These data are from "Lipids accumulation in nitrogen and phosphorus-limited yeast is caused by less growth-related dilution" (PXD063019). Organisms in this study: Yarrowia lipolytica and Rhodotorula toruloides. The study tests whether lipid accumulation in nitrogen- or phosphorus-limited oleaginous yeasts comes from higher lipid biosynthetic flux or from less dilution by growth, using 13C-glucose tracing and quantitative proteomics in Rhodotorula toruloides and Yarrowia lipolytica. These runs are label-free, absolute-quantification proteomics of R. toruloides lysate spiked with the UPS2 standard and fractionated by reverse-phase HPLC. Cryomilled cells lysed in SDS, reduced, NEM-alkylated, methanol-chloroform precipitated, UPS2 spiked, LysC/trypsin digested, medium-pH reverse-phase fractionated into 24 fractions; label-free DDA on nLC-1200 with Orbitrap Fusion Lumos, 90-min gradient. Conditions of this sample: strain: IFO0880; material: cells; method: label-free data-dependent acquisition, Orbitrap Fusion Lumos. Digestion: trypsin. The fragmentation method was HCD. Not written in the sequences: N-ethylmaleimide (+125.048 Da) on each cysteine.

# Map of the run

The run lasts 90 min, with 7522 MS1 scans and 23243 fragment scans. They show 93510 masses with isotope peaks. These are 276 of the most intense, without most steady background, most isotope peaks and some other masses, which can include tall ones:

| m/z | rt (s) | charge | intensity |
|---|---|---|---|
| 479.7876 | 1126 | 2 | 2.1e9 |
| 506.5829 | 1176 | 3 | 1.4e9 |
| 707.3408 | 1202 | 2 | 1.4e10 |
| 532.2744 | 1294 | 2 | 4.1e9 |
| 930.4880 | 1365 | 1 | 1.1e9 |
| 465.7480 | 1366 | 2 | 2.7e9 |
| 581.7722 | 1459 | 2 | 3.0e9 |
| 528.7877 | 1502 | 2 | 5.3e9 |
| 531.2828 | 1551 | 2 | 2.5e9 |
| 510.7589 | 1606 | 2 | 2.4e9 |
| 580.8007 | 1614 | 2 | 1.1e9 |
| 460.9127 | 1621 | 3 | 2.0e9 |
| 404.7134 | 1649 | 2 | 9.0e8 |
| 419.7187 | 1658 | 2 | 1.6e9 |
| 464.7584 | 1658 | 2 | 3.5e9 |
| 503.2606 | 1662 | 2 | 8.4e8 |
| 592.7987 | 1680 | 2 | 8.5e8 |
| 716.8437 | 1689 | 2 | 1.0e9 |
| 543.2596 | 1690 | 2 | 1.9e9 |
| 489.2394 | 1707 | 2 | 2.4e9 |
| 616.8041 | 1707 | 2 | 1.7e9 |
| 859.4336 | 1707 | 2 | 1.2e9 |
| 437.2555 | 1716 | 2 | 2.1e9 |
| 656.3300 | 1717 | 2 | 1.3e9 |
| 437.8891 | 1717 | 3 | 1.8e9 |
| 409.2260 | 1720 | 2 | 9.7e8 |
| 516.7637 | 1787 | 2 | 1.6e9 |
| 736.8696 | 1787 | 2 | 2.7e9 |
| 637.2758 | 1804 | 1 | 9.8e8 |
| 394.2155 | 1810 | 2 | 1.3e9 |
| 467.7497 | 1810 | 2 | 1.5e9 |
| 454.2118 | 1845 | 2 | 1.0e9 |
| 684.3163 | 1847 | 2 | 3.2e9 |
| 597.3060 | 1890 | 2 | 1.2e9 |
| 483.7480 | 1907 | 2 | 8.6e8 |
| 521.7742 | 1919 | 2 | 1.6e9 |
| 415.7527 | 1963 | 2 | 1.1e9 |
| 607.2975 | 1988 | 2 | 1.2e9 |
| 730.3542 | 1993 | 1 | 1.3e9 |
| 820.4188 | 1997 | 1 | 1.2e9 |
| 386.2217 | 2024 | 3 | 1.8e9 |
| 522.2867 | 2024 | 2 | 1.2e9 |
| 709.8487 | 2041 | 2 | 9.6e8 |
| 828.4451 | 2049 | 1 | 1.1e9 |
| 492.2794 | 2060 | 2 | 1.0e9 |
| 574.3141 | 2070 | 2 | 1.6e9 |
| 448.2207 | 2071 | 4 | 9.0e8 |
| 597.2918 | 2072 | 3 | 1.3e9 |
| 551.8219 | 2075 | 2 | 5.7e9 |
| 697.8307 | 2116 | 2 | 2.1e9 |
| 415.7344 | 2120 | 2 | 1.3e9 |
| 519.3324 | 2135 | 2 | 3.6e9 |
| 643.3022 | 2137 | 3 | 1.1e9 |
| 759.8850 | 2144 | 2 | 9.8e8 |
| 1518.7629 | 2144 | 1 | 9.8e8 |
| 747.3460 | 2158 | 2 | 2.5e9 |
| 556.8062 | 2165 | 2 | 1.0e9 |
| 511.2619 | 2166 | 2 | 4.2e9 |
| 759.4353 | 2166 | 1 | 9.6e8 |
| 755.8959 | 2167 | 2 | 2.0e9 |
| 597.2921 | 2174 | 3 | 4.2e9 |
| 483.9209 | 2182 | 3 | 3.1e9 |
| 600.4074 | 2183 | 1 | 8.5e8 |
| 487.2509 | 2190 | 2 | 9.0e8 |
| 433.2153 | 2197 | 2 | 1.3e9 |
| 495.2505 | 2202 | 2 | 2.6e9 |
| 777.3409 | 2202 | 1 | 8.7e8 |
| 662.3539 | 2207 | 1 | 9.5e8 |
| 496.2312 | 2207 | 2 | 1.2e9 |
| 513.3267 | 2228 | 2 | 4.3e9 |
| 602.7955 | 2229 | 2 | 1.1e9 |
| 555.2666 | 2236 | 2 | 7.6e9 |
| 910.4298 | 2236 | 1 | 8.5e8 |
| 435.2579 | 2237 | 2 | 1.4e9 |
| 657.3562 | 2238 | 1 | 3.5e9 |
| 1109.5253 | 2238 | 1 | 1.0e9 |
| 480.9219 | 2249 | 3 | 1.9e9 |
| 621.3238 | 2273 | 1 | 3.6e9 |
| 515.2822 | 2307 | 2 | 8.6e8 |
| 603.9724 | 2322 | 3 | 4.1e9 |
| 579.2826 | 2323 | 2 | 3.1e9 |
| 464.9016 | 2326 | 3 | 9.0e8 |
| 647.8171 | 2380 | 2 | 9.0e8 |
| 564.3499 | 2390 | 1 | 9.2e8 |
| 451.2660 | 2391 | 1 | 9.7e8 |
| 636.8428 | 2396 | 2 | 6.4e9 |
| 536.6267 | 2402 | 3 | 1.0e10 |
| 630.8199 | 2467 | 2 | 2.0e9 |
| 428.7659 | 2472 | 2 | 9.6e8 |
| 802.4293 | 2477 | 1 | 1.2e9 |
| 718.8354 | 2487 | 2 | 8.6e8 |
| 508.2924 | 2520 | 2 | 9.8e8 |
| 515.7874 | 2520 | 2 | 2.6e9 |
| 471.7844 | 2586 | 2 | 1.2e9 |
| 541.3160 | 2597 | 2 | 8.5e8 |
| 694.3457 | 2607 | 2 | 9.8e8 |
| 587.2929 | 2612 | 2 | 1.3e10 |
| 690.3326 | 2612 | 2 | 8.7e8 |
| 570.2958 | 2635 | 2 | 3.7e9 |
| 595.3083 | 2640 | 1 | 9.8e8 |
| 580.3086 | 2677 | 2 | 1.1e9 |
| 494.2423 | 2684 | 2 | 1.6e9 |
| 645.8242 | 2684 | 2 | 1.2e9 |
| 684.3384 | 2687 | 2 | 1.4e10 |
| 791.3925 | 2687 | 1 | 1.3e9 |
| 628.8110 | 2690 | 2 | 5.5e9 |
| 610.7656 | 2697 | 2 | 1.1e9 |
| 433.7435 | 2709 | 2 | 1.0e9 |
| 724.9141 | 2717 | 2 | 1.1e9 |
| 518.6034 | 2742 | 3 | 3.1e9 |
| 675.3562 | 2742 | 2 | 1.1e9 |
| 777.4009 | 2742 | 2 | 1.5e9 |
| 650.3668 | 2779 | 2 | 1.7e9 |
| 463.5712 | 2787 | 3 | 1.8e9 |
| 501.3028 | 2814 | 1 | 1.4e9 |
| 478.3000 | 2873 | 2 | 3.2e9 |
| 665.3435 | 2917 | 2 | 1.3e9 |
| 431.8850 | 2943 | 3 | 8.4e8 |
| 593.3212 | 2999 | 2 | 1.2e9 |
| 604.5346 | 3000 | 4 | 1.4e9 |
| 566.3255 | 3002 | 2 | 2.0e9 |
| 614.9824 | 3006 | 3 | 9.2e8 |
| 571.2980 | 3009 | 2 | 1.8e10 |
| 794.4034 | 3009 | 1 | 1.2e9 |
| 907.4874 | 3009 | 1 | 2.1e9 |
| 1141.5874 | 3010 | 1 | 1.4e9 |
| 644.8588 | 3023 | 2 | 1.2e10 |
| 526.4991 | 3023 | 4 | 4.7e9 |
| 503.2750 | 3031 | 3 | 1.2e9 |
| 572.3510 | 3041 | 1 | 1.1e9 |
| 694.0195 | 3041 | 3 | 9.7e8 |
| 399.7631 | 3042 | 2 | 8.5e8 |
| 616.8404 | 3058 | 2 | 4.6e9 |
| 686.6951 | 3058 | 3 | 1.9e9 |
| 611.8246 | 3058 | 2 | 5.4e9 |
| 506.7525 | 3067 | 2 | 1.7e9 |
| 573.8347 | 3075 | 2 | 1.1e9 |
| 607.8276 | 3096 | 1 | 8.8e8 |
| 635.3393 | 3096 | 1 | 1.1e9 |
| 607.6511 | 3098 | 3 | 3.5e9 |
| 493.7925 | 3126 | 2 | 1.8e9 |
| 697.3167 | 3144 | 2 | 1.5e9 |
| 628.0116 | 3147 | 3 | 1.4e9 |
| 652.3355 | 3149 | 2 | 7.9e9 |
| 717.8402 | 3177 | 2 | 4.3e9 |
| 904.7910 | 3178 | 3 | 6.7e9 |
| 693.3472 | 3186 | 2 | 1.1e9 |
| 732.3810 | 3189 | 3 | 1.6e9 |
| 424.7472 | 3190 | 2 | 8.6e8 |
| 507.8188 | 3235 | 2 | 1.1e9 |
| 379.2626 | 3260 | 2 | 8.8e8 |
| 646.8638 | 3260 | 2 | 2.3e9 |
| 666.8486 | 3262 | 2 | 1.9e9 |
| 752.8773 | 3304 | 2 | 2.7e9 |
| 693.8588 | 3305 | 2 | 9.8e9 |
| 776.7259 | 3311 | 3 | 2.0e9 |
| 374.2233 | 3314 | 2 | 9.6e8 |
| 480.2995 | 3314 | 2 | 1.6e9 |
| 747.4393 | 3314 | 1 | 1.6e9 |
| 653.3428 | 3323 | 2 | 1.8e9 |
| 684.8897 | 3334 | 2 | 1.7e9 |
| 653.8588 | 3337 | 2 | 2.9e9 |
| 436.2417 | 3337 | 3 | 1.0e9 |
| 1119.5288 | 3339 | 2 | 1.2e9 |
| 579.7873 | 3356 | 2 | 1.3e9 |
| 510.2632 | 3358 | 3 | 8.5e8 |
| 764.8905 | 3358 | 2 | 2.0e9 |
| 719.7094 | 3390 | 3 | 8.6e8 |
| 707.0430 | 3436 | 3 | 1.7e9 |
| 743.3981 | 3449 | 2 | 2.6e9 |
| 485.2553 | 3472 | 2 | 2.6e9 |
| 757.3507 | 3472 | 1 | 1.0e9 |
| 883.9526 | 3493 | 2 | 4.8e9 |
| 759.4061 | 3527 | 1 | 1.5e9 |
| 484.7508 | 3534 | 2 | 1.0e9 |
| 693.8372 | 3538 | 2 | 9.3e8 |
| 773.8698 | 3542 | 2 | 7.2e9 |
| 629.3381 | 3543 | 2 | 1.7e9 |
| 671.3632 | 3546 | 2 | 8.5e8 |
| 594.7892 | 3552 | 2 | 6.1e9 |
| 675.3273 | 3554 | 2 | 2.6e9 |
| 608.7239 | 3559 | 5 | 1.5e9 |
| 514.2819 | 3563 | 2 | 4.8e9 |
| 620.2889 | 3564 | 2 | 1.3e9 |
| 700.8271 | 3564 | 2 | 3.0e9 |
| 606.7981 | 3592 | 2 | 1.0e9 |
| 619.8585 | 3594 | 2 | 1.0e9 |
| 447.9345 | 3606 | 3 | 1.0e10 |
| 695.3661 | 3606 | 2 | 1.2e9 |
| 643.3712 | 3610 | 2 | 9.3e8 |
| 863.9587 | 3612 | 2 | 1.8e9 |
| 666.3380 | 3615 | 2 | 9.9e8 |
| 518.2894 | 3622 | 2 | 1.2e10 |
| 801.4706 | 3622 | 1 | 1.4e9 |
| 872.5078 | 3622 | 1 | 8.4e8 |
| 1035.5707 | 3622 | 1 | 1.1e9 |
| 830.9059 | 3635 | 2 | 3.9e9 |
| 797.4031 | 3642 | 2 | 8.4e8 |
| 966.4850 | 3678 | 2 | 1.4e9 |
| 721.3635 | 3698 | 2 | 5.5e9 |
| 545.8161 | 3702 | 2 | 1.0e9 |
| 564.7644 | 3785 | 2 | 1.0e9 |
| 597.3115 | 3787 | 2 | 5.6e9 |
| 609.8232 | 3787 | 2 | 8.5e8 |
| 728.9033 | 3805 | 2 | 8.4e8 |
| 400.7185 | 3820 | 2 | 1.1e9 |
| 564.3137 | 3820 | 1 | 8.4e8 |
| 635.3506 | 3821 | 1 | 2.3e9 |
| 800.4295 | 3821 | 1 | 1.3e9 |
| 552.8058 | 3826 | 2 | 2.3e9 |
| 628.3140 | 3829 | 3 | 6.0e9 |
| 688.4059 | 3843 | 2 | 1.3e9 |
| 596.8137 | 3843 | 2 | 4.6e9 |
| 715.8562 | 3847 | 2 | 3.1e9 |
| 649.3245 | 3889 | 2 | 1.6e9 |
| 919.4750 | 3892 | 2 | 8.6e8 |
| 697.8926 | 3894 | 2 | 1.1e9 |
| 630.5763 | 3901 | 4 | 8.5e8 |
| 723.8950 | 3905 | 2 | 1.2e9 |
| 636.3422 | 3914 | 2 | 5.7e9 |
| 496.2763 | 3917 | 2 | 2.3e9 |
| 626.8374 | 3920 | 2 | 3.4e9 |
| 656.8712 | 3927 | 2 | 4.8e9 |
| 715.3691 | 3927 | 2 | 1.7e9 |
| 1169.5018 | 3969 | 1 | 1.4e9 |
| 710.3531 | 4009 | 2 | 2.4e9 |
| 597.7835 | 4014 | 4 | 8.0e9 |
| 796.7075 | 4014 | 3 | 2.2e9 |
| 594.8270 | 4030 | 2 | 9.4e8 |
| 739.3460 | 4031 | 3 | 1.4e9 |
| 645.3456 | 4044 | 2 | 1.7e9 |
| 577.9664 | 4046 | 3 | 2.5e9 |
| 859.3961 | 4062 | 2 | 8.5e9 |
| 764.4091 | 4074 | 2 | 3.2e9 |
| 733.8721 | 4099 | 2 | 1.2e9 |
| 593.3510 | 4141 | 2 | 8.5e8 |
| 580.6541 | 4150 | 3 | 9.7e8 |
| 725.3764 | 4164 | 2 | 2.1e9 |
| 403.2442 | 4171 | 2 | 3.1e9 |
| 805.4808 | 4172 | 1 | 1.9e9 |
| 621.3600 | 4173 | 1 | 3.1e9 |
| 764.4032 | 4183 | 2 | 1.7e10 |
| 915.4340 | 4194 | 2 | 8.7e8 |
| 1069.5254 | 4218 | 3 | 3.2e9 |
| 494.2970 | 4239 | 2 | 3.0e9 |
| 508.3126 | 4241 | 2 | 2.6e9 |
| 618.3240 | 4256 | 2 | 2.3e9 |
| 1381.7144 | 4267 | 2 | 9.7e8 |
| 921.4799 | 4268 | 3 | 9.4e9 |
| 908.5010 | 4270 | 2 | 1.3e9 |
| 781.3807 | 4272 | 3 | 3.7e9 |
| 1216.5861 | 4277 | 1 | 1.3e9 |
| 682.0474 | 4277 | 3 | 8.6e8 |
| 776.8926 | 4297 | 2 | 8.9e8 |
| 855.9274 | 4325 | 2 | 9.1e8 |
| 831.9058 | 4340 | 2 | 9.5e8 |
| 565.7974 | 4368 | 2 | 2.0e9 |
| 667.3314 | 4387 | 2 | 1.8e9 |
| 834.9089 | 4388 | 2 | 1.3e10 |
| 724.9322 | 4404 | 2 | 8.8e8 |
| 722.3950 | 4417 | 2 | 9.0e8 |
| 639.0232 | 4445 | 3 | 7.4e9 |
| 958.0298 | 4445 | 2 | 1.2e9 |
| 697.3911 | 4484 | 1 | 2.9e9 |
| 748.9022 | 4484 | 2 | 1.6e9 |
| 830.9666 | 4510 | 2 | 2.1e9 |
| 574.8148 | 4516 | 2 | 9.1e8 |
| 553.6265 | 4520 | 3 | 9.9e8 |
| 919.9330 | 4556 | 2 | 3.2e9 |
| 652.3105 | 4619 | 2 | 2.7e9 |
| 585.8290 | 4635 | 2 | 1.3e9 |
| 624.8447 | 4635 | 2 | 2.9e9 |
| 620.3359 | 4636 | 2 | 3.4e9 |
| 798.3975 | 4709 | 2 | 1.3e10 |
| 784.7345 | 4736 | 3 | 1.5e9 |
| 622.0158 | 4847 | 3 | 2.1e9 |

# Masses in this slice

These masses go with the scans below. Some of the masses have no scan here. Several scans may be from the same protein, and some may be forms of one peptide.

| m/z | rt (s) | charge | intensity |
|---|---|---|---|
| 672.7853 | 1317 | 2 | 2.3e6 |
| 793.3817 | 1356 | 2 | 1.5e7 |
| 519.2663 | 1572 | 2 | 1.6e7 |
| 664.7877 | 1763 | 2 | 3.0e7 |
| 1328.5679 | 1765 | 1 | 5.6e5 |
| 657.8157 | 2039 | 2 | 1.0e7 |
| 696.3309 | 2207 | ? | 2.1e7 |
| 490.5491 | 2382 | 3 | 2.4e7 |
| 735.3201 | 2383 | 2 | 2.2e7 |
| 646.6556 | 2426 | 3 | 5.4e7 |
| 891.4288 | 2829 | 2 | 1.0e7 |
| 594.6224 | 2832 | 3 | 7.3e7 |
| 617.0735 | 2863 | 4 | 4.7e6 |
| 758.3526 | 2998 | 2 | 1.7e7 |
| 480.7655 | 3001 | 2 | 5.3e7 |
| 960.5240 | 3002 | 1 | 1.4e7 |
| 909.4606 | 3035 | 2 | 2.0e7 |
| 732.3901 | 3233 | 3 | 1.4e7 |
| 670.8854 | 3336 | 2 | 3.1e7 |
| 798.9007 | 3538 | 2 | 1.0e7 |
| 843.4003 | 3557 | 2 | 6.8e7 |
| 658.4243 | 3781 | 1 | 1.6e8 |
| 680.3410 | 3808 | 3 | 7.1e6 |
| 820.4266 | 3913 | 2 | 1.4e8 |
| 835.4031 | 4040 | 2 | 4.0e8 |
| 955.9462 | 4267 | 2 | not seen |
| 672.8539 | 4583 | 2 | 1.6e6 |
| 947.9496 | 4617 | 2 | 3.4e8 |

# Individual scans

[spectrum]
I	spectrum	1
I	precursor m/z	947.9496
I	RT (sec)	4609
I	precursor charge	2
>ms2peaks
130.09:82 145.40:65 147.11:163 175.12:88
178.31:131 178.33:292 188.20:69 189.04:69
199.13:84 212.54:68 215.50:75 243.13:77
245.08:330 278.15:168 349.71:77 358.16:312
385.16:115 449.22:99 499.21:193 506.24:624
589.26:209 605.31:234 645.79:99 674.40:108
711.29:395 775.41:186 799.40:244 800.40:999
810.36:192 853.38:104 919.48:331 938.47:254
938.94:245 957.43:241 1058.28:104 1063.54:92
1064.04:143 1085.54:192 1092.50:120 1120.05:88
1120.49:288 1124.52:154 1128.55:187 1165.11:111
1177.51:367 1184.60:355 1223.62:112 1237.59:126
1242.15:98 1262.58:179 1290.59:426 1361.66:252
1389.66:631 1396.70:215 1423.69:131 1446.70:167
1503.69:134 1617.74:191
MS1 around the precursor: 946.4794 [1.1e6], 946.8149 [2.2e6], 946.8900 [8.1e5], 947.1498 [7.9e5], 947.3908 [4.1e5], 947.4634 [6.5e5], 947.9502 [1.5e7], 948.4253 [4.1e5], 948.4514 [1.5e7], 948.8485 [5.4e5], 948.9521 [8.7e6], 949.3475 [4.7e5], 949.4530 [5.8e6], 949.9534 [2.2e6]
Ion assignments:
147.11  y1
278.15  y2
449.22  y4
506.24  y5
605.31  y6
775.41  y8
938.47  y9
1085.54  y10
1184.60  y11
1396.70  y13
385.16  b2
499.21  b3
711.29  b5
810.36  b6
957.43  b7
1120.49  b8
1177.51  b9
589.26  b9^2
1290.59  b10
645.79  b10^2
1389.66  b11
1446.70  b12
1503.69  b13
1617.74  b14
130.09  y1-NH3
1361.66  a11
938.94  p-H2O^2
Candidates: {"CRNPDVFYGLVGGNMK": 0.99}

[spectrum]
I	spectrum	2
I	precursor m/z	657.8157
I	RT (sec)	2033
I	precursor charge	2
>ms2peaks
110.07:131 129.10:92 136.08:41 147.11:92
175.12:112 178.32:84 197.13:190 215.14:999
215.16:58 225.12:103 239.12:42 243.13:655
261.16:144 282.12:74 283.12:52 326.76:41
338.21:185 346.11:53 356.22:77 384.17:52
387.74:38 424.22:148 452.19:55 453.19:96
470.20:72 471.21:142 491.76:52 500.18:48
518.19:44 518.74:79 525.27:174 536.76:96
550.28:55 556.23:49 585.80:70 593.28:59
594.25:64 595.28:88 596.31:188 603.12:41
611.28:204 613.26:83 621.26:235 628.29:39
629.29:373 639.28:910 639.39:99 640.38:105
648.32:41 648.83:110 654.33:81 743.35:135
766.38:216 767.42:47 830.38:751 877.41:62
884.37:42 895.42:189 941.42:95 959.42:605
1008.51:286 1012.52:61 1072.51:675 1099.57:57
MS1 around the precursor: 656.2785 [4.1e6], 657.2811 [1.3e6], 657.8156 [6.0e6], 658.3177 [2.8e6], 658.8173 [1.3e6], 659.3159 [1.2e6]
Ion assignments:
147.11  y1
261.16  y2
424.22  y3
525.27  y4
596.31  y5
743.35  y6
830.38  y7
959.42  y8
1072.51  y9
536.76  y9^2
243.13  b2
356.22  b3
129.10  y1-H2O
766.38  y7-CH4SO
895.42  y8-CH4SO
941.42  y8-H2O
471.21  y8-H2O^2
1008.51  y9-CH4SO
225.12  b2-H2O
338.21  b3-H2O
215.14  a2
136.08  imm. Y
Candidates: {"EILESM(+15.99)ATYNK": 0.99}

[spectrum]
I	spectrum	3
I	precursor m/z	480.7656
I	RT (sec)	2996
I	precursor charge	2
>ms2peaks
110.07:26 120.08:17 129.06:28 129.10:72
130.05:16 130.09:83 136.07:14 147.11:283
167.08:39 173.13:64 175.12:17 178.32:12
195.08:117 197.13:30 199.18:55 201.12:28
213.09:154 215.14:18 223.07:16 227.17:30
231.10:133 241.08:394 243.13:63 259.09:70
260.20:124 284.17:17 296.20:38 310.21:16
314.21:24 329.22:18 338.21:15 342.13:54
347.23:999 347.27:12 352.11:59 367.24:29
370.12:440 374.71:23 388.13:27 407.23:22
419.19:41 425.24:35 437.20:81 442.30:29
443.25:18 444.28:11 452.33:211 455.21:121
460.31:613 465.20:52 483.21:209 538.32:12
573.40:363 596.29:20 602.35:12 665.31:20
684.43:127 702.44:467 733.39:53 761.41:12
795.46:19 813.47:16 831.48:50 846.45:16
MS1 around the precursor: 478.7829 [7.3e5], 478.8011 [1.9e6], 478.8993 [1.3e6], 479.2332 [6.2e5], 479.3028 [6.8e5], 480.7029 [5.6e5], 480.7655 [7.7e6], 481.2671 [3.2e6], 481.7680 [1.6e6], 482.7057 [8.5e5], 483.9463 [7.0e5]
Ion assignments:
147.11  y1
260.20  y2
347.23  y3
460.31  y4
573.40  y5
702.44  y6
831.48  y7
259.09  b2
388.13  b3
129.10  y1-H2O
130.09  y1-NH3
329.22  y3-H2O
442.30  y4-H2O
684.43  y6-H2O
813.47  y7-H2O
241.08  b2-H2O
370.12  b3-H2O
483.21  b4-H2O
596.29  b5-H2O
231.10  a2
173.13  int. IS-CO
199.18  int. LI-CO
201.12  int. IS
215.14  int. EL-CO
227.17  int. LI
243.13  int. EL
296.20  int. LIS-H2O
314.21  int. LIS
443.25  int. ELIS
Candidates: {"EEELISIK": 0.99}

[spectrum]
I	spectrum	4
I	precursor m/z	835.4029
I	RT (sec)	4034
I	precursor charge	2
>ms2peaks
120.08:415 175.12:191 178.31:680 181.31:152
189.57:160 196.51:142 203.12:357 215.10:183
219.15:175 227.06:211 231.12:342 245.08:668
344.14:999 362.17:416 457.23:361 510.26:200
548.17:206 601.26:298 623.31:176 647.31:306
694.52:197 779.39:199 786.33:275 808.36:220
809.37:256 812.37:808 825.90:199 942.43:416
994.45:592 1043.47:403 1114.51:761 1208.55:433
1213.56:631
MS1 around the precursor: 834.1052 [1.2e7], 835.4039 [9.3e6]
Ion assignments:
601.26  y4
786.33  y6
942.43  y8
1043.47  y9
1114.51  y10
1213.56  y11
245.08  b2
344.14  b3
457.23  b4
227.06  b2-H2O
215.10  int. DV
Candidates: {"EDVIVATGVGQHQMW": 0.99}

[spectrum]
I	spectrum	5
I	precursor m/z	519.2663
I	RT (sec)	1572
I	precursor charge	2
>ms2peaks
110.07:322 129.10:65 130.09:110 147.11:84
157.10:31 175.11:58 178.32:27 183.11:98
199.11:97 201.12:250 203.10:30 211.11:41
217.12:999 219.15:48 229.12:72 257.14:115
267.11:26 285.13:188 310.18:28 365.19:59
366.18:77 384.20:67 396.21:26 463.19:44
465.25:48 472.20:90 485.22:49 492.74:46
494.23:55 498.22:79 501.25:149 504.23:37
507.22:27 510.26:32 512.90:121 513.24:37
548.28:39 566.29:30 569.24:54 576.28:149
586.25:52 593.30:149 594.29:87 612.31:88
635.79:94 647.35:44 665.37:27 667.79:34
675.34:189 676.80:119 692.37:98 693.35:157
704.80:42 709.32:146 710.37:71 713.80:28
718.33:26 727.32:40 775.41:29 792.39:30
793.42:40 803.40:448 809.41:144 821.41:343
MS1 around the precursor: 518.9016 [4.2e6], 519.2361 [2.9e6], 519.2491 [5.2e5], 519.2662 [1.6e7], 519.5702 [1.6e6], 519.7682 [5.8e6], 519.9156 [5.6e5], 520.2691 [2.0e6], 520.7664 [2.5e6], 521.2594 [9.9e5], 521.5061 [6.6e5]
Ion assignments:
217.12  y2
809.41  y7
229.12  b2
594.29  b5
693.35  b6
821.41  b7
199.11  y2-H2O
792.39  y7-NH3
396.21  y7-H2O^2
211.11  b2-H2O
310.18  b3-H2O
576.28  b5-H2O
675.34  b6-H2O
803.40  b7-H2O
201.12  a2
566.29  a5
793.42  a7
510.26  p-H2O^2
267.11  int. EH
365.19  int. HVQ
465.25  int. VVEH
494.23  int. EHVQ
110.07  imm. H
Candidates: {"EVVEHVQPT": 0.95}

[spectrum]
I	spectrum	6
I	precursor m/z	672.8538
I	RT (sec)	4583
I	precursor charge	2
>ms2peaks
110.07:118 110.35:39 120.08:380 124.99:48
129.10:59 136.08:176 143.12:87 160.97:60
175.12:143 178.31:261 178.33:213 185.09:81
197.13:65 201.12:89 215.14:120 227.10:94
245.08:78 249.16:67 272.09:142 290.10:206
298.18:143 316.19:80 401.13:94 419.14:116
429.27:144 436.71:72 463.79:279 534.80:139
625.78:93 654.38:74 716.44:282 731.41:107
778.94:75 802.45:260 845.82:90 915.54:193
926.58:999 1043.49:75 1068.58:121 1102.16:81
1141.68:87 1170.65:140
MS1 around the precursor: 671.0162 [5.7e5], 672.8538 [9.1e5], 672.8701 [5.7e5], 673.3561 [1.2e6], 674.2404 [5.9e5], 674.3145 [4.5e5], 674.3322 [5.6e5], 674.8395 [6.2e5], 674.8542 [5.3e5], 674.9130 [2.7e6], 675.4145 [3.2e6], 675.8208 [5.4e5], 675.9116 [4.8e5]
Ion assignments:
175.12  y1
716.44  y6
926.58  y8
463.79  y8^2
1170.65  y10
290.10  b3
419.14  b4
272.09  b3-H2O
401.13  b4-H2O
298.18  int. PLS
Candidates: {"SSDEPLSLDLLR": 0.85, "none of these": 0.15}

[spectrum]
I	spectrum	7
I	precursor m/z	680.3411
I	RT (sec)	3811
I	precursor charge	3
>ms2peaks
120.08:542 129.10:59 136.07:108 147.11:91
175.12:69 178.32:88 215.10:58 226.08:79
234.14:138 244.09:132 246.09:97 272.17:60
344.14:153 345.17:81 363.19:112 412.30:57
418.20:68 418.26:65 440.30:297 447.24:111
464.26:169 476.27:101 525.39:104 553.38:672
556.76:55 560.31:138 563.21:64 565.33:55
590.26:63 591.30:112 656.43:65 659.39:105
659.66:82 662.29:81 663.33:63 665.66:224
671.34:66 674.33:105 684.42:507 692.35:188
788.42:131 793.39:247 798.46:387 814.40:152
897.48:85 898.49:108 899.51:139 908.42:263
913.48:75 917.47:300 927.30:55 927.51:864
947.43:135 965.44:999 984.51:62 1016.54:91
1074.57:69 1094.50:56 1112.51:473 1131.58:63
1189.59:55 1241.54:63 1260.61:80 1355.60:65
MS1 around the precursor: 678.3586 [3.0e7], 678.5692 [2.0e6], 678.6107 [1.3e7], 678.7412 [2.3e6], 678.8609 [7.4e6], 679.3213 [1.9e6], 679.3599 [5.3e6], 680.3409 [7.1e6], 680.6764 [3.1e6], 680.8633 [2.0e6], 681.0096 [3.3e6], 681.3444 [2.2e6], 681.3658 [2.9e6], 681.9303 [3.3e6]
Ion assignments:
147.11  y1
234.14  y2
363.19  y3
476.27  y4
591.30  y5
692.35  y6
793.39  y7
908.42  y8
965.44  y9
1112.51  y10
556.76  y10^2
1241.54  y11
1355.60  y12
440.30  b4
553.38  b5
684.42  b6
798.46  b7
927.51  b8
464.26  b8^2
1074.57  b9
1131.58  b10
674.33  b12^2
129.10  y1-H2O
345.17  y3-H2O
947.43  y9-H2O
1094.50  y10-H2O
412.30  a4
525.39  a5
656.43  a6
899.51  a8
226.08  int. NE-H2O
244.09  int. NE
246.09  int. MN
120.08  imm. F
Candidates: {"RIAVIMNEFGDTTDIESK": 0.99}

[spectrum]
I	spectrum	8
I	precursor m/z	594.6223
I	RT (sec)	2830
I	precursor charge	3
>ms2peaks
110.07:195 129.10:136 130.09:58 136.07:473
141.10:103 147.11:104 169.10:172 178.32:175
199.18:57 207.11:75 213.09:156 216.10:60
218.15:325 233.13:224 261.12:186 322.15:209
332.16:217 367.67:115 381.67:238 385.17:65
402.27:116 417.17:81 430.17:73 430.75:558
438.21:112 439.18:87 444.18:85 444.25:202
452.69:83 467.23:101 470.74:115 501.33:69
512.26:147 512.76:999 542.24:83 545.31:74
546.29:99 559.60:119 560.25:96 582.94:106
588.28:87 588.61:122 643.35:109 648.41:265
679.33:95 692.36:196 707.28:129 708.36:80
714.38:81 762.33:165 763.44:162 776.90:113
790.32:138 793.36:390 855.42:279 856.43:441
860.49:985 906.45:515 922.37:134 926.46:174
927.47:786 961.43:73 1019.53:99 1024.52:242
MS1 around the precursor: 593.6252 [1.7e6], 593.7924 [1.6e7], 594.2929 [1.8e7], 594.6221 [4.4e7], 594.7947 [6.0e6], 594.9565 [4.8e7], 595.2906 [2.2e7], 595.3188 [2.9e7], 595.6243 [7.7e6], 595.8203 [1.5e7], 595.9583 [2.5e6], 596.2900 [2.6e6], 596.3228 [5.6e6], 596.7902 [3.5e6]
Ion assignments:
147.11  y1
218.15  y2
402.27  y4
501.33  y5
648.41  y6
763.44  y7
860.49  y8
430.75  y8^2
560.25  b5
707.28  b6
922.37  b8
129.10  y1-H2O
130.09  y1-NH3
542.24  b5-H2O
790.32  b7-H2O
452.69  b8-H2O^2
588.61  p-H2O^3
110.07  imm. H
136.07  imm. Y
Candidates: {"YSHTAM(+15.99)TNPDFVALAK": 0.99}
Likely also present: NNHTGTHILNYCLR (3+), giving b7 762.33, y5 793.36, y6 906.45, y7 1019.53

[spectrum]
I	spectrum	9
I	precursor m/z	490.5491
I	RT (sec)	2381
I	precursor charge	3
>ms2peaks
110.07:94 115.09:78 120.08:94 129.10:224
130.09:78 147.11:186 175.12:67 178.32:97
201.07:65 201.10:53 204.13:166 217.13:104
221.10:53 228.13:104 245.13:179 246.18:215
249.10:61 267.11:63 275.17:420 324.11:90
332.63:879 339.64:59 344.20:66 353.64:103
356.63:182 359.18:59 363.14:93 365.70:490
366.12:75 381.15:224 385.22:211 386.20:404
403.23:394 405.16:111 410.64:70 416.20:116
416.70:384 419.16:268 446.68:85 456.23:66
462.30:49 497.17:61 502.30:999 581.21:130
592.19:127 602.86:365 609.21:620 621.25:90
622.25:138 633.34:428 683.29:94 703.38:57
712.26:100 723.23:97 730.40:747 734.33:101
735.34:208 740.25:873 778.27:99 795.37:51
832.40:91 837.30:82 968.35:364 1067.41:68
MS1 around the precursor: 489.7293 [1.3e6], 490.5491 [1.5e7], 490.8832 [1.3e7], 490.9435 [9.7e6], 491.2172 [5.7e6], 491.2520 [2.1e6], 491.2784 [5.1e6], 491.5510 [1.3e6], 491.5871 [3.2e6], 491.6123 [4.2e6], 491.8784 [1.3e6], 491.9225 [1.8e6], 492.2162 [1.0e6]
Ion assignments:
147.11  y1
204.13  y2
275.17  y3
403.23  y4
502.30  y5
633.34  y6
730.40  y7
365.70  y7^2
381.15  b3
609.21  b4
740.25  b5
837.30  b6
419.16  b6^2
968.35  b7
1067.41  b8
129.10  y1-H2O
130.09  y1-NH3
385.22  y4-H2O
386.20  y4-NH3
363.14  b3-H2O
592.19  b4-NH3
723.23  b5-NH3
410.64  b6-NH3^2
581.21  a4
712.26  a5
228.13  int. VQ
249.10  int. EH-H2O
267.11  int. EH
359.18  int. MVQ
366.12  int. HC
456.23  int. PMVQ
497.17  int. HCM
110.07  imm. H
Candidates: {"NEHCMPMVQAGK": 0.99}

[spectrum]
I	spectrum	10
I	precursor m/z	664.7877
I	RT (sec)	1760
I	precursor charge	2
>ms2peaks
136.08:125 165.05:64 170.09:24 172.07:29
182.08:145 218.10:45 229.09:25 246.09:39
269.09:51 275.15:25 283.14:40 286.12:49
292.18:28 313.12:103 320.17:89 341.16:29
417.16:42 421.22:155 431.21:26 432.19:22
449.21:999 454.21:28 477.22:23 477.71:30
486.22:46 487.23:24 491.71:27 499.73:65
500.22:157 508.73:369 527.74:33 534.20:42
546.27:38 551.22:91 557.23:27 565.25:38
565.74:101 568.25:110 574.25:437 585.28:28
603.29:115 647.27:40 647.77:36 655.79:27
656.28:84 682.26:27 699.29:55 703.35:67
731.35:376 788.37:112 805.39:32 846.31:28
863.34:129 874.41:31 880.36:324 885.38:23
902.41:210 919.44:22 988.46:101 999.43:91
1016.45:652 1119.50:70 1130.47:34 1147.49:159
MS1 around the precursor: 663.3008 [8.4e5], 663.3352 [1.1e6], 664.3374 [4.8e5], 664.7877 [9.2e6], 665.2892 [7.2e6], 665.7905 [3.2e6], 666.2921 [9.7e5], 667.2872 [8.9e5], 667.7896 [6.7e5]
Ion assignments:
182.08  y1
313.12  y2
880.36  y8
320.17  b2
449.21  b3
546.27  b4
603.29  b5
731.35  b6
788.37  b7
902.41  b8
1016.45  b9
508.73  b9^2
1147.49  b10
574.25  b10^2
863.34  y8-NH3
431.21  b3-H2O
432.19  b3-NH3
585.28  b5-H2O
885.38  b8-NH3
999.43  b9-NH3
499.73  b9-H2O^2
500.22  b9-NH3^2
1130.47  b10-NH3
565.25  b10-H2O^2
565.74  b10-NH3^2
292.18  a2
421.22  a3
703.35  a6
874.41  a8
988.46  a9
1119.50  a10
655.79  p-H2O^2
656.28  p-NH3^2
172.07  int. GN
218.10  int. NM-CO
229.09  int. NN
246.09  int. NM
283.14  int. PGQ
286.12  int. GNN
417.16  int. GNNM
454.21  int. PGQGN
568.25  int. PGQGNN
136.08  imm. Y
Candidates: {"RYEPGQGNNMY": 0.99}

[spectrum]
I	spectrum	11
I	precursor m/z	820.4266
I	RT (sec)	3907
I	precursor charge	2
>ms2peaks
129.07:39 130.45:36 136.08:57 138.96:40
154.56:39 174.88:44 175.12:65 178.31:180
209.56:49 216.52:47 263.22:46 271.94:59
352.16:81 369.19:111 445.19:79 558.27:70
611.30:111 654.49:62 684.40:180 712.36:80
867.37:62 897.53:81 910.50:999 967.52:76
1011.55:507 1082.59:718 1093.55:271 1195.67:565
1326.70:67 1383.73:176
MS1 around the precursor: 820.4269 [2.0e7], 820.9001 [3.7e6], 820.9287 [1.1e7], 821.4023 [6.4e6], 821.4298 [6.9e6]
Ion assignments:
175.12  y1
684.40  y6
910.50  y8
1011.55  y9
1082.59  y10
1195.67  y11
1326.70  y12
1383.73  y13
129.07  b2
445.19  b5
558.27  b6
611.30  b7-H2O
712.36  b8-H2O
Candidates: {"AGQGMLATPEGPELLR": 0.99}

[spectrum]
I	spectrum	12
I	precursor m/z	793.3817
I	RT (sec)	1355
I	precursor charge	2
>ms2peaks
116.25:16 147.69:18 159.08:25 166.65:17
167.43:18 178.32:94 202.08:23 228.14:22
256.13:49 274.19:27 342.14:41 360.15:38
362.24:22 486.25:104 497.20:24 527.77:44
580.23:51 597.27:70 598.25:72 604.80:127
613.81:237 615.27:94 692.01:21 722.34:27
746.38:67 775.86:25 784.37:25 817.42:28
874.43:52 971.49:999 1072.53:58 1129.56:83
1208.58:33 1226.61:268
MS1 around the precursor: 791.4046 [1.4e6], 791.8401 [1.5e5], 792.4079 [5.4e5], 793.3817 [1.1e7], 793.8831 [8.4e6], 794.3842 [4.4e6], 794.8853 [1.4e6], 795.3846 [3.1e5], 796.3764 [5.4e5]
Ion assignments:
274.19  y2
746.38  y7
817.42  y8
874.43  y9
971.49  y10
486.25  y10^2
1072.53  y11
1129.56  y12
1226.61  y13
613.81  y13^2
159.08  b2
360.15  b4
615.27  b7
527.77  y11-H2O^2
604.80  y13-H2O^2
342.14  b4-H2O
497.20  b6-NH3
597.27  b7-H2O
598.25  b7-NH3
784.37  p-H2O^2
256.13  int. PGT
Candidates: {"ASSNPGTPGAGASQEVR": 0.99}

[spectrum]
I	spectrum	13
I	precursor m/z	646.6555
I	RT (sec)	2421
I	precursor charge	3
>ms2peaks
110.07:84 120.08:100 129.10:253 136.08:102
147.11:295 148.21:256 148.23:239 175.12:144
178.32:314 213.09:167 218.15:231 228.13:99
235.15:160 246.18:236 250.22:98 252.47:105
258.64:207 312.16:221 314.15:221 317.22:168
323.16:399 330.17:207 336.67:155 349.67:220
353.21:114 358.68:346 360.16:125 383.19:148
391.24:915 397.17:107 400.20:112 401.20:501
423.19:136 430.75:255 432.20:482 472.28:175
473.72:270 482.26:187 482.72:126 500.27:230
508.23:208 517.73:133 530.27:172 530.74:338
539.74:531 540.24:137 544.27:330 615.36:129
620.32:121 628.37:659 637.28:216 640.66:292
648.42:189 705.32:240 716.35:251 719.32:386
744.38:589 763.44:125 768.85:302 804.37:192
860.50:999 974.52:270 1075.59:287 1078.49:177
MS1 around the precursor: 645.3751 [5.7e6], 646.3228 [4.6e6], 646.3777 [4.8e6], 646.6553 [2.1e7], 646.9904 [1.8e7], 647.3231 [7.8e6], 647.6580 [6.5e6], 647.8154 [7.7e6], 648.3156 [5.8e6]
Against scan 8, this peptide measures about 156.10 Da heavier. The peaks in common include that scan's y1, y2, y6, y7, y8 and y8^2. Shifted by that mass: that scan's b5 to 716.35 (b6 here), b8 to 1078.49 (b9 here).
Ion assignments:
147.11  y1
218.15  y2
648.42  y6
763.44  y7
860.50  y8
430.75  y8^2
974.52  y9
1075.59  y10
544.27  b4
323.16  b5^2
716.35  b6
358.68  b6^2
432.20  b7^2
482.72  b8^2
1078.49  b9
539.74  b9^2
719.32  b12^2
768.85  b13^2
804.37  b14^2
129.10  y1-H2O
314.15  b5-H2O^2
349.67  b6-H2O^2
423.19  b7-H2O^2
473.72  b8-H2O^2
530.74  b9-H2O^2
640.66  p-H2O^3
213.09  int. PD
360.16  int. PDF
530.27  int. PDFVA
110.07  imm. H
120.08  imm. F
136.08  imm. Y
Candidates: {"RYSHTAM(+15.99)TNPDFVALAK": 0.99}

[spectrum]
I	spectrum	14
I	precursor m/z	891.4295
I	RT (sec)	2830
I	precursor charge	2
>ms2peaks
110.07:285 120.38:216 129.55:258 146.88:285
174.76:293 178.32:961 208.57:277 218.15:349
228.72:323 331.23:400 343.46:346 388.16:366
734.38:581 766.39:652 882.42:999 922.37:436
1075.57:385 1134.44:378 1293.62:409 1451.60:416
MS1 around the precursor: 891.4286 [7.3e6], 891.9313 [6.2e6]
Against scan 13, this peptide measures about 156.10 Da lighter. Recurring here: scan 13's y2 and y10. Moved by the same mass: that scan's b4 to 388.16 (b3 here).
Ion assignments:
218.15  y2
331.23  y3
1075.57  y10
766.39  y14^2
388.16  b3
922.37  b8
1134.44  b10
1451.60  b13
734.38  y14-CH4SO^2
882.42  p-H2O^2
110.07  imm. H
Candidates: {"YSHTAM(+15.99)TNPDFVALAK": 0.90}

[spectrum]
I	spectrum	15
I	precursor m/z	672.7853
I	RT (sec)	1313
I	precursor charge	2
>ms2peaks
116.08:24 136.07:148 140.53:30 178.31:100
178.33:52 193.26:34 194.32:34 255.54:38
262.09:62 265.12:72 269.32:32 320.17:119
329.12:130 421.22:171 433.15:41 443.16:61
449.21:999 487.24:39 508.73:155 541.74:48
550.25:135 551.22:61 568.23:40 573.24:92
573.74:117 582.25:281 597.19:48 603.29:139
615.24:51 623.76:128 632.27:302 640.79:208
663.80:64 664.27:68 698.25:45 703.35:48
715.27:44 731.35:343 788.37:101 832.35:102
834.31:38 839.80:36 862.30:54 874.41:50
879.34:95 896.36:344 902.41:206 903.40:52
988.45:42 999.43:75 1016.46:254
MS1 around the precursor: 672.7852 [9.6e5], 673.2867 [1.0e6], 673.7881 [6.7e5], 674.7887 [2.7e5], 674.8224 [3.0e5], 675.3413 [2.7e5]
Compared with scan 10, the neutral mass is about 16.00 Da heavier. Recurring here: scan 10's b2, b3, b5, b6, b7, b8, b9 and b9^2. Shifted by that mass, divided by the ion's charge: that scan's b10^2 to 582.25, y2 to 329.12, y8 to 896.36.
Ion assignments:
329.12  y2
443.16  y3
896.36  y8
320.17  b2
449.21  b3
603.29  b5
731.35  b6
788.37  b7
902.41  b8
1016.46  b9
508.73  b9^2
582.25  b10^2
265.12  y2-CH4SO
597.19  y5-NH3
832.35  y8-CH4SO
999.43  b9-NH3
573.24  b10-H2O^2
573.74  b10-NH3^2
421.22  a3
703.35  a6
640.79  p-CH4SO^2
664.27  p-NH3^2
262.09  int. NM(+15.99)
433.15  int. GNNM(+15.99)
136.07  imm. Y
Candidates: {"RYEPGQGNNM(+15.99)Y": 0.99}

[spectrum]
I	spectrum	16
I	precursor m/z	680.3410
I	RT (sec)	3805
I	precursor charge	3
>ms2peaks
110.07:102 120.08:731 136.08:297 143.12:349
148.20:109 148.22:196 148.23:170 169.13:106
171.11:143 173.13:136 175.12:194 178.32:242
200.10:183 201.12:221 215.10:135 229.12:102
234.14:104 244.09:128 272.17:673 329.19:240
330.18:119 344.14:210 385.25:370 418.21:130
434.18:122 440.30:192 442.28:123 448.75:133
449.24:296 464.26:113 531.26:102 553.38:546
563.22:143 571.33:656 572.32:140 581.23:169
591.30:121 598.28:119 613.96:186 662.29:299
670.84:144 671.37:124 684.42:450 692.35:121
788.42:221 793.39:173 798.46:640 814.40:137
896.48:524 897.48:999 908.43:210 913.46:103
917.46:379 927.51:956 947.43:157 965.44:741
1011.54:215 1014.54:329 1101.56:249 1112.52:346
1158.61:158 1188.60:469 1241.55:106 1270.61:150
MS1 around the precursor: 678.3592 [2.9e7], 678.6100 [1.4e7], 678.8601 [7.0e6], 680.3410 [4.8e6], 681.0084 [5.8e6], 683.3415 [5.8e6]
Same precursor as scan 7 and at about the same time. The peaks in common include that scan's y2, y5, y6, y7, y8, y9, y10 and y11.
Ion assignments:
234.14  y2
591.30  y5
692.35  y6
793.39  y7
908.43  y8
965.44  y9
1112.52  y10
1241.55  y11
440.30  b4
553.38  b5
684.42  b6
798.46  b7
927.51  b8
464.26  b8^2
947.43  y9-H2O
120.08  imm. F
Candidates: {"RIAVIMNEFGDTTDIESK": 0.99}

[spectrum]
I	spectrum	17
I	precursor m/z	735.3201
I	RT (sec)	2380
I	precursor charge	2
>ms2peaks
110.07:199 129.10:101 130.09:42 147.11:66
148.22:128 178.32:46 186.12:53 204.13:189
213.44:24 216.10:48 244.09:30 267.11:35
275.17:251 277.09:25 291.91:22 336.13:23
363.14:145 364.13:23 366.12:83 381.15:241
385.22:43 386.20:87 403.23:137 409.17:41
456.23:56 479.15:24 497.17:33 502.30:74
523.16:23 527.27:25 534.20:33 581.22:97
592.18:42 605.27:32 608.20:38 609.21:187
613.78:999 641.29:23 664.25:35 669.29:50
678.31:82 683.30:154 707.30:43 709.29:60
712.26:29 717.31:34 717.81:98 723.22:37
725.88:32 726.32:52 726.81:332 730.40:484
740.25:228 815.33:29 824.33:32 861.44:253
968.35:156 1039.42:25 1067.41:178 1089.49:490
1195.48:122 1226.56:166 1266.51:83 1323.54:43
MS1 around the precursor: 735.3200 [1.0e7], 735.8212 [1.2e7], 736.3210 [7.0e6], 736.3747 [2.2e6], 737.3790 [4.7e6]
Same neutral mass as scan 9, in a different charge state and at about the same time. The peaks in common include scan 9's b7, b8, y1, y2, y3, y4, y5 and y7.
Ion assignments:
147.11  y1
204.13  y2
275.17  y3
403.23  y4
502.30  y5
730.40  y7
861.44  y8
1089.49  y9
1226.56  y10
613.78  y10^2
678.31  y11^2
244.09  b2
381.15  b3
609.21  b4
740.25  b5
968.35  b7
1067.41  b8
1195.48  b9
1266.51  b10
1323.54  b11
129.10  y1-H2O
130.09  y1-NH3
186.12  y2-H2O
385.22  y4-H2O
386.20  y4-NH3
605.27  y10-NH3^2
363.14  b3-H2O
364.13  b3-NH3
592.18  b4-NH3
723.22  b5-NH3
216.10  a2
581.22  a4
712.26  a5
1039.42  a8
726.32  p-H2O^2
726.81  p-NH3^2
267.11  int. EH
366.12  int. HC
456.23  int. PMVQ
497.17  int. HCM
527.27  int. PMVQA
110.07  imm. H
Candidates: {"NEHCMPMVQAGK": 0.99}

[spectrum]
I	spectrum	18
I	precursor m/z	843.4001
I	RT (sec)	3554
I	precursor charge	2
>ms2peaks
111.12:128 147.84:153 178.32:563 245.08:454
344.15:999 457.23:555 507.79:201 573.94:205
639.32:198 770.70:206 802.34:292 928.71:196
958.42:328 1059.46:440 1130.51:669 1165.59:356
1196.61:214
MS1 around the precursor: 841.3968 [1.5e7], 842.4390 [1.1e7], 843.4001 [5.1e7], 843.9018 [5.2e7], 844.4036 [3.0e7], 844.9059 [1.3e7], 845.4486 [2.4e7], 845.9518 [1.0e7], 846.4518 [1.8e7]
Relative to scan 4, this peptide measures about 15.99 Da heavier. Shared peaks include scan 4's b2, b3 and b4. Shifted by that mass: scan 4's y6 to 802.34, y8 to 958.42, y9 to 1059.46, y10 to 1130.51.
Ion assignments:
802.34  y6
958.42  y8
1059.46  y9
1130.51  y10
245.08  b2
344.15  b3
457.23  b4
Candidates: {"EDVIVATGVGQHQM(+15.99)W": 0.70, "EDVIVATGVGQHQMW(+15.99)": 0.15, "EDVIVATGVGQH(+15.99)QMW": 0.10}
Too few site-determining ions to place the modification firmly.

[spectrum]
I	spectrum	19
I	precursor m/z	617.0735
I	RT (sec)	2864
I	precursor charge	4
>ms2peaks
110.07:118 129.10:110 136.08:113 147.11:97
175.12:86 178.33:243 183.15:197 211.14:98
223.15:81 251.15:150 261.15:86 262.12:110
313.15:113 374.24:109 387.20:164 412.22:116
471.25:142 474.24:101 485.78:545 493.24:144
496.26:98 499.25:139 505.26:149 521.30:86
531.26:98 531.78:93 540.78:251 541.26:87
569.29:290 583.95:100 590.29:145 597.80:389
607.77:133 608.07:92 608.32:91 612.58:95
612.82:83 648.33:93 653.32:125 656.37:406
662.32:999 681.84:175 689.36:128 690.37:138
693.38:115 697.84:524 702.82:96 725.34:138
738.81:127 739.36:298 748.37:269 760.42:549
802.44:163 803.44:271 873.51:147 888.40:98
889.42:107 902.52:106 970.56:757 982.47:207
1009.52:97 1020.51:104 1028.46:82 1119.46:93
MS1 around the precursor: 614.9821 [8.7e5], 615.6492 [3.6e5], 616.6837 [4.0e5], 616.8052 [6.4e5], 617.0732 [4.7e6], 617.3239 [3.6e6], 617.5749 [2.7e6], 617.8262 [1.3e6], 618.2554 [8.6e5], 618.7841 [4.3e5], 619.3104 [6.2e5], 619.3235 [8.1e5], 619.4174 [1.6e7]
Ion assignments:
147.11  y1
261.15  y2
374.24  y3
760.42  y7
873.51  y8
970.56  y9
485.78  y9^2
521.30  b4
693.38  b6
1009.52  b9
505.26  b9^2
540.78  b10^2
569.29  b11^2
597.80  b12^2
662.32  b13^2
697.84  b14^2
748.37  b15^2
499.25  b15^3
129.10  y1-H2O
496.26  b9-H2O^2
531.78  b10-H2O^2
653.32  b13-H2O^2
739.36  b15-H2O^2
612.82  p-NH3^4
183.15  int. PI-CO
211.14  int. PI
251.15  int. IH
110.07  imm. H
Candidates: {"NRIHTATSQAGGEATPISDALLNK": 0.99}

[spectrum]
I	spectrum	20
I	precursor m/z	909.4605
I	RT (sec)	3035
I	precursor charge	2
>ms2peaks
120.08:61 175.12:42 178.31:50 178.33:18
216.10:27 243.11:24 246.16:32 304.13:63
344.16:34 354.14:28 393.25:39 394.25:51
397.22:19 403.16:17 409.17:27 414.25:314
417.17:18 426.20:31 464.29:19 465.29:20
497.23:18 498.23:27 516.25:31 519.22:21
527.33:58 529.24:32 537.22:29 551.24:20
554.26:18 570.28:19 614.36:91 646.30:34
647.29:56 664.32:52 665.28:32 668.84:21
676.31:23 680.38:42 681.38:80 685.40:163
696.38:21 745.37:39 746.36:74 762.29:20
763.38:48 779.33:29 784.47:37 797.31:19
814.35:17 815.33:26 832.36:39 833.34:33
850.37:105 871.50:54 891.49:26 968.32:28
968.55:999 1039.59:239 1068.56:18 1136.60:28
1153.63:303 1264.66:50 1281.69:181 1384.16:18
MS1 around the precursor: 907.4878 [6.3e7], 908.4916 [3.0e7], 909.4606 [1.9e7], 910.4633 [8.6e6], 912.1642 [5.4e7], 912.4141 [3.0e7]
Ion assignments:
175.12  y1
246.16  y2
414.25  y4
527.33  y5
614.36  y6
685.40  y7
784.47  y8
871.50  y9
968.55  y10
1039.59  y11
1153.63  y12
1281.69  y13
409.17  b4
537.22  b5
665.28  b6
779.33  b7
850.37  b8
397.22  y4-NH3
1136.60  y12-NH3
1264.66  y13-NH3
696.38  y14-H2O^2
304.13  b3-H2O
519.22  b5-H2O
832.36  b8-H2O
833.34  b8-NH3
216.10  int. SQ
243.11  int. QN
344.16  int. SQQ
120.08  imm. F
Candidates: {"SSFSQQNAPSVASLPAAR": 0.99}

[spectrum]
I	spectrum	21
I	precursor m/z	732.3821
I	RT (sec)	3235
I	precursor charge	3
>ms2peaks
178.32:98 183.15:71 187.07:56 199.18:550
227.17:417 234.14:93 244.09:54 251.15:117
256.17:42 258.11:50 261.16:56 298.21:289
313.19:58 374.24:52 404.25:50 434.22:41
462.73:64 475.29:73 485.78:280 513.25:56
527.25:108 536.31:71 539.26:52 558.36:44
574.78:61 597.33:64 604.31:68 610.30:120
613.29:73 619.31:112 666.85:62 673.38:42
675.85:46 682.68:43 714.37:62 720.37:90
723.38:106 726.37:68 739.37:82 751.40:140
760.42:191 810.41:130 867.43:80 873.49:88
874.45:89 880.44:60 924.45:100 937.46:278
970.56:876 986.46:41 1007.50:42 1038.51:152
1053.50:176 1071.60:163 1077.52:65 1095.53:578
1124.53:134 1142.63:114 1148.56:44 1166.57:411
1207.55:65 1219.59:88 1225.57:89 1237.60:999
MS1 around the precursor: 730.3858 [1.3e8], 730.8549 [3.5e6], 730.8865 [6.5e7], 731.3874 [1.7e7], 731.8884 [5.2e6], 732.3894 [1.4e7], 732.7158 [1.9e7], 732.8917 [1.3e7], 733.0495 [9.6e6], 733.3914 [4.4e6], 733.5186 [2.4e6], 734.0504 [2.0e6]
Against scan 19, the neutral mass is about 270.14 Da lighter. The peaks in common include scan 19's y2, y3, y7, y9 and y9^2. Moved by the same mass, divided by the ion's charge: that scan's b4 to 251.15 (b2 here), b9 to 739.37 (b7 here), b11^2 to 434.22 (b9^2 here), b12^2 to 462.73 (b10^2 here), b13^2 to 527.25 (b11^2 here).
Ion assignments:
261.16  y2
374.24  y3
558.36  y5
673.38  y6
760.42  y7
873.49  y8
970.56  y9
485.78  y9^2
1071.60  y10
536.31  y10^2
1142.63  y11
251.15  b2
739.37  b7
810.41  b8
867.43  b9
434.22  b9^2
924.45  b10
462.73  b10^2
1053.50  b11
527.25  b11^2
1124.53  b12
1225.57  b13
613.29  b13^2
720.37  y15-NH3^2
1207.55  b13-H2O
726.37  p-H2O^3
244.09  int. GGE
258.11  int. GEA
298.21  int. ALL
597.33  int. PISDAL
Candidates: {"IHTATSQAGGEATPISDALLNK": 0.99}

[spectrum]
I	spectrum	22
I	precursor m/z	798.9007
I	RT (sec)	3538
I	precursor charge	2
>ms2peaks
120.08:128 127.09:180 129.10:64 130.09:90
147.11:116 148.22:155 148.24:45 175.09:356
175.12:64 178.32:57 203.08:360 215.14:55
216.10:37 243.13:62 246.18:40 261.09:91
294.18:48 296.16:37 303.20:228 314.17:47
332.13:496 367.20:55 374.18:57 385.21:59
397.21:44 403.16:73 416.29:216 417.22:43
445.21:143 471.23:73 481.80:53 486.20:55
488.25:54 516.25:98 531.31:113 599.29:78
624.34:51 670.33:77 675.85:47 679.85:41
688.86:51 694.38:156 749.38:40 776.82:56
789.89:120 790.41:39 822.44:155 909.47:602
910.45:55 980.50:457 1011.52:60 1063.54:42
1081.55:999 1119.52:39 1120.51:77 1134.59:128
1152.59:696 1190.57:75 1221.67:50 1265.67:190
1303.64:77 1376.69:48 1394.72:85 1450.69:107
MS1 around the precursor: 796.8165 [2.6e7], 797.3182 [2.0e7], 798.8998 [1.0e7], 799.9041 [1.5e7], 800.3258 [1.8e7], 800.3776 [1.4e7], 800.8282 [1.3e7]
Ion assignments:
147.11  y1
246.18  y2
303.20  y3
416.29  y4
531.31  y5
694.38  y6
822.44  y7
909.47  y8
980.50  y9
1081.55  y10
1152.59  y11
1265.67  y12
1394.72  y13
203.08  b2
332.13  b3
445.21  b4
516.25  b5
1450.69  b14
129.10  y1-H2O
130.09  y1-NH3
1063.54  y10-H2O
1134.59  y11-H2O
624.34  y12-H2O^2
1376.69  y13-H2O
688.86  y13-H2O^2
599.29  b6-H2O
670.33  b7-H2O
175.09  a2
417.22  a4
488.25  a5
789.89  p-H2O^2
215.14  int. EL-CO
216.10  int. SQ
243.13  int. EL
261.09  int. ME
296.16  int. ELA-H2O
314.17  int. ELA
385.21  int. DIGV
Candidates: {"AMELATASQYDIGVK": 0.99}

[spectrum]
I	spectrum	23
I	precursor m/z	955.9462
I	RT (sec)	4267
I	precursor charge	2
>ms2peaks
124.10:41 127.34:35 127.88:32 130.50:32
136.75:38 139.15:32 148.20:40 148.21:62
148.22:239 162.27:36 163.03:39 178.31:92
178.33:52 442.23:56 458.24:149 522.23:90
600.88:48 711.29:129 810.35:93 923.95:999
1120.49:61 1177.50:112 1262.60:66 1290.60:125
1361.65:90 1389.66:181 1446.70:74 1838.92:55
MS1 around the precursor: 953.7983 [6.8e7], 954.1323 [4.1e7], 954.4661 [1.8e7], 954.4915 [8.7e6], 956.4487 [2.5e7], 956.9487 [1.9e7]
Relative to scan 1, this peptide measures about 15.99 Da heavier. The peaks in common include that scan's b5, b6, b8, b9, b10, b11 and b12. Moved by the same mass: that scan's y5 to 522.23.
Ion assignments:
522.23  y5
711.29  b5
810.35  b6
1120.49  b8
1177.50  b9
1290.60  b10
1389.66  b11
1446.70  b12
458.24  y5-CH4SO
1262.60  a10
923.95  p-CH4SO^2
Candidates: {"CRNPDVFYGLVGGNM(+15.99)K": 0.90}

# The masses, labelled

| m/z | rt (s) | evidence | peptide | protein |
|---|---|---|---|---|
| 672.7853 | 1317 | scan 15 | RYEPGQGNNM(+15.99)Y | Malic enzyme (A0A2T0ACK8) |
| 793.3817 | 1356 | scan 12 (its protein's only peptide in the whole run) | ASSNPGTPGAGASQEVR | Mediator of RNA polymerase II transcription subunit 18 (A0A2S9ZXS3) (rests on one peptide) |
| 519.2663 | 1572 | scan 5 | EVVEHVQPT | Malic enzyme (A0A2T0ACK8) |
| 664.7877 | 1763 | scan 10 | RYEPGQGNNMY | Malic enzyme (A0A2T0ACK8) |
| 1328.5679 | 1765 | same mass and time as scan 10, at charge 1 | RYEPGQGNNMY | Malic enzyme (A0A2T0ACK8) |
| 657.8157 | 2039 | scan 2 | EILESM(+15.99)ATYNK | Malic enzyme (A0A2T0ACK8) |
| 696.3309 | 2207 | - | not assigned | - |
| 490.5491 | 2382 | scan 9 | NEHCMPMVQAGK | Acetolactate synthase (A0A0K3CI38) |
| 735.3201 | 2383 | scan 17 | NEHCMPMVQAGK | Acetolactate synthase (A0A0K3CI38) |
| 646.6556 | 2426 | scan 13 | RYSHTAM(+15.99)TNPDFVALAK | Acetolactate synthase (A0A0K3CI38) |
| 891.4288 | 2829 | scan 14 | YSHTAM(+15.99)TNPDFVALAK | Acetolactate synthase (A0A0K3CI38) |
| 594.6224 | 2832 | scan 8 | YSHTAM(+15.99)TNPDFVALAK | Acetolactate synthase (A0A0K3CI38) |
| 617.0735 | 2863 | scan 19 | NRIHTATSQAGGEATPISDALLNK | Acetolactate synthase (A0A0K3CI38) |
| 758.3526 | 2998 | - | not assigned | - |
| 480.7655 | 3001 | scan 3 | EEELISIK | BY PROTMAP: gi|647398622|emb|CDR42689.1| RHTO0S07e03004g1_1 [Rhodosporidium toruloides] (A0A0K3CGW3) |
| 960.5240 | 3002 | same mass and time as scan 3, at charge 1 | EEELISIK | BY PROTMAP: gi|647398622|emb|CDR42689.1| RHTO0S07e03004g1_1 [Rhodosporidium toruloides] (A0A0K3CGW3) |
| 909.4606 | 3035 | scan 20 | SSFSQQNAPSVASLPAAR | BY PROTMAP: gi|647398622|emb|CDR42689.1| RHTO0S07e03004g1_1 [Rhodosporidium toruloides] (A0A0K3CGW3) |
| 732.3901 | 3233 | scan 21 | IHTATSQAGGEATPISDALLNK | Acetolactate synthase (A0A0K3CI38) |
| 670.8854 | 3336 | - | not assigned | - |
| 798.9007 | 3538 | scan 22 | AMELATASQYDIGVK | Acetolactate synthase (A0A0K3CI38) |
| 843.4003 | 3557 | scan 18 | EDVIVATGVGQHQM(+15.99)W (site uncertain) | Acetolactate synthase (A0A0K3CI38) |
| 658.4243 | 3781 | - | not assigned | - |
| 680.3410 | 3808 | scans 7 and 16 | RIAVIMNEFGDTTDIESK | BY PROTMAP: gi|472581425|gb|EMS19164.1| COBW domain containing protein 2 [Rhodosporidium toruloides NP11] gi|647395387|emb|CDR36760.1| RHTO0S02e06502g1_1 [Rhodosporidium toruloides] (A0A0K3CN17) |
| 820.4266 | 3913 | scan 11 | AGQGMLATPEGPELLR | Acetolactate synthase (A0A0K3CI38) |
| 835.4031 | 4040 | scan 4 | EDVIVATGVGQHQMW | Acetolactate synthase (A0A0K3CI38) |
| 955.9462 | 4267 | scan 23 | CRNPDVFYGLVGGNM(+15.99)K | Malic enzyme (A0A2T0ACK8) |
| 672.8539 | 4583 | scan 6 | SSDEPLSLDLLR | BY PROTMAP: gi|472581425|gb|EMS19164.1| COBW domain containing protein 2 [Rhodosporidium toruloides NP11] gi|647395387|emb|CDR36760.1| RHTO0S02e06502g1_1 [Rhodosporidium toruloides] (A0A0K3CN17) |
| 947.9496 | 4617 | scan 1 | CRNPDVFYGLVGGNMK | Malic enzyme (A0A2T0ACK8) |

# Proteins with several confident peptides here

- Scans 1, 2, 5, 10, 15 and 23: 4 peptides of Malic enzyme (AAT19DRAFT_12761, A0A2T0ACK8). These scans cover residues 52-67, 373-381, 396-406 and 452-462 of its 566 residues.
- Scans 3 and 20: 2 peptides of BY PROTMAP: gi|647398622|emb|CDR42689.1| RHTO0S07e03004g1_1 [Rhodosporidium toruloides] (FGENESH: predicted gene_7.68, A0A0K3CGW3). These scans cover residues 157-164 and 1106-1123 of its 1214 residues.
- Scans 4, 8, 9, 11, 13, 14, 17, 18, 19, 21 and 22: 8 peptides of Acetolactate synthase (FGENESH: predicted gene_7.528, A0A0K3CI38). These scans cover residues 284-307, 322-337, 510-524, 578-592, 615-631 and 671-682 of its 702 residues.
- Scans 6, 7 and 16: 2 peptides of BY PROTMAP: gi|472581425|gb|EMS19164.1| COBW domain containing protein 2 [Rhodosporidium toruloides NP11] gi|647395387|emb|CDR36760.1| RHTO0S02e06502g1_1 [Rhodosporidium toruloides] (FGENESH: predicted gene_8.292, A0A0K3CN17). These scans cover residues 60-77 and 329-340 of its 428 residues.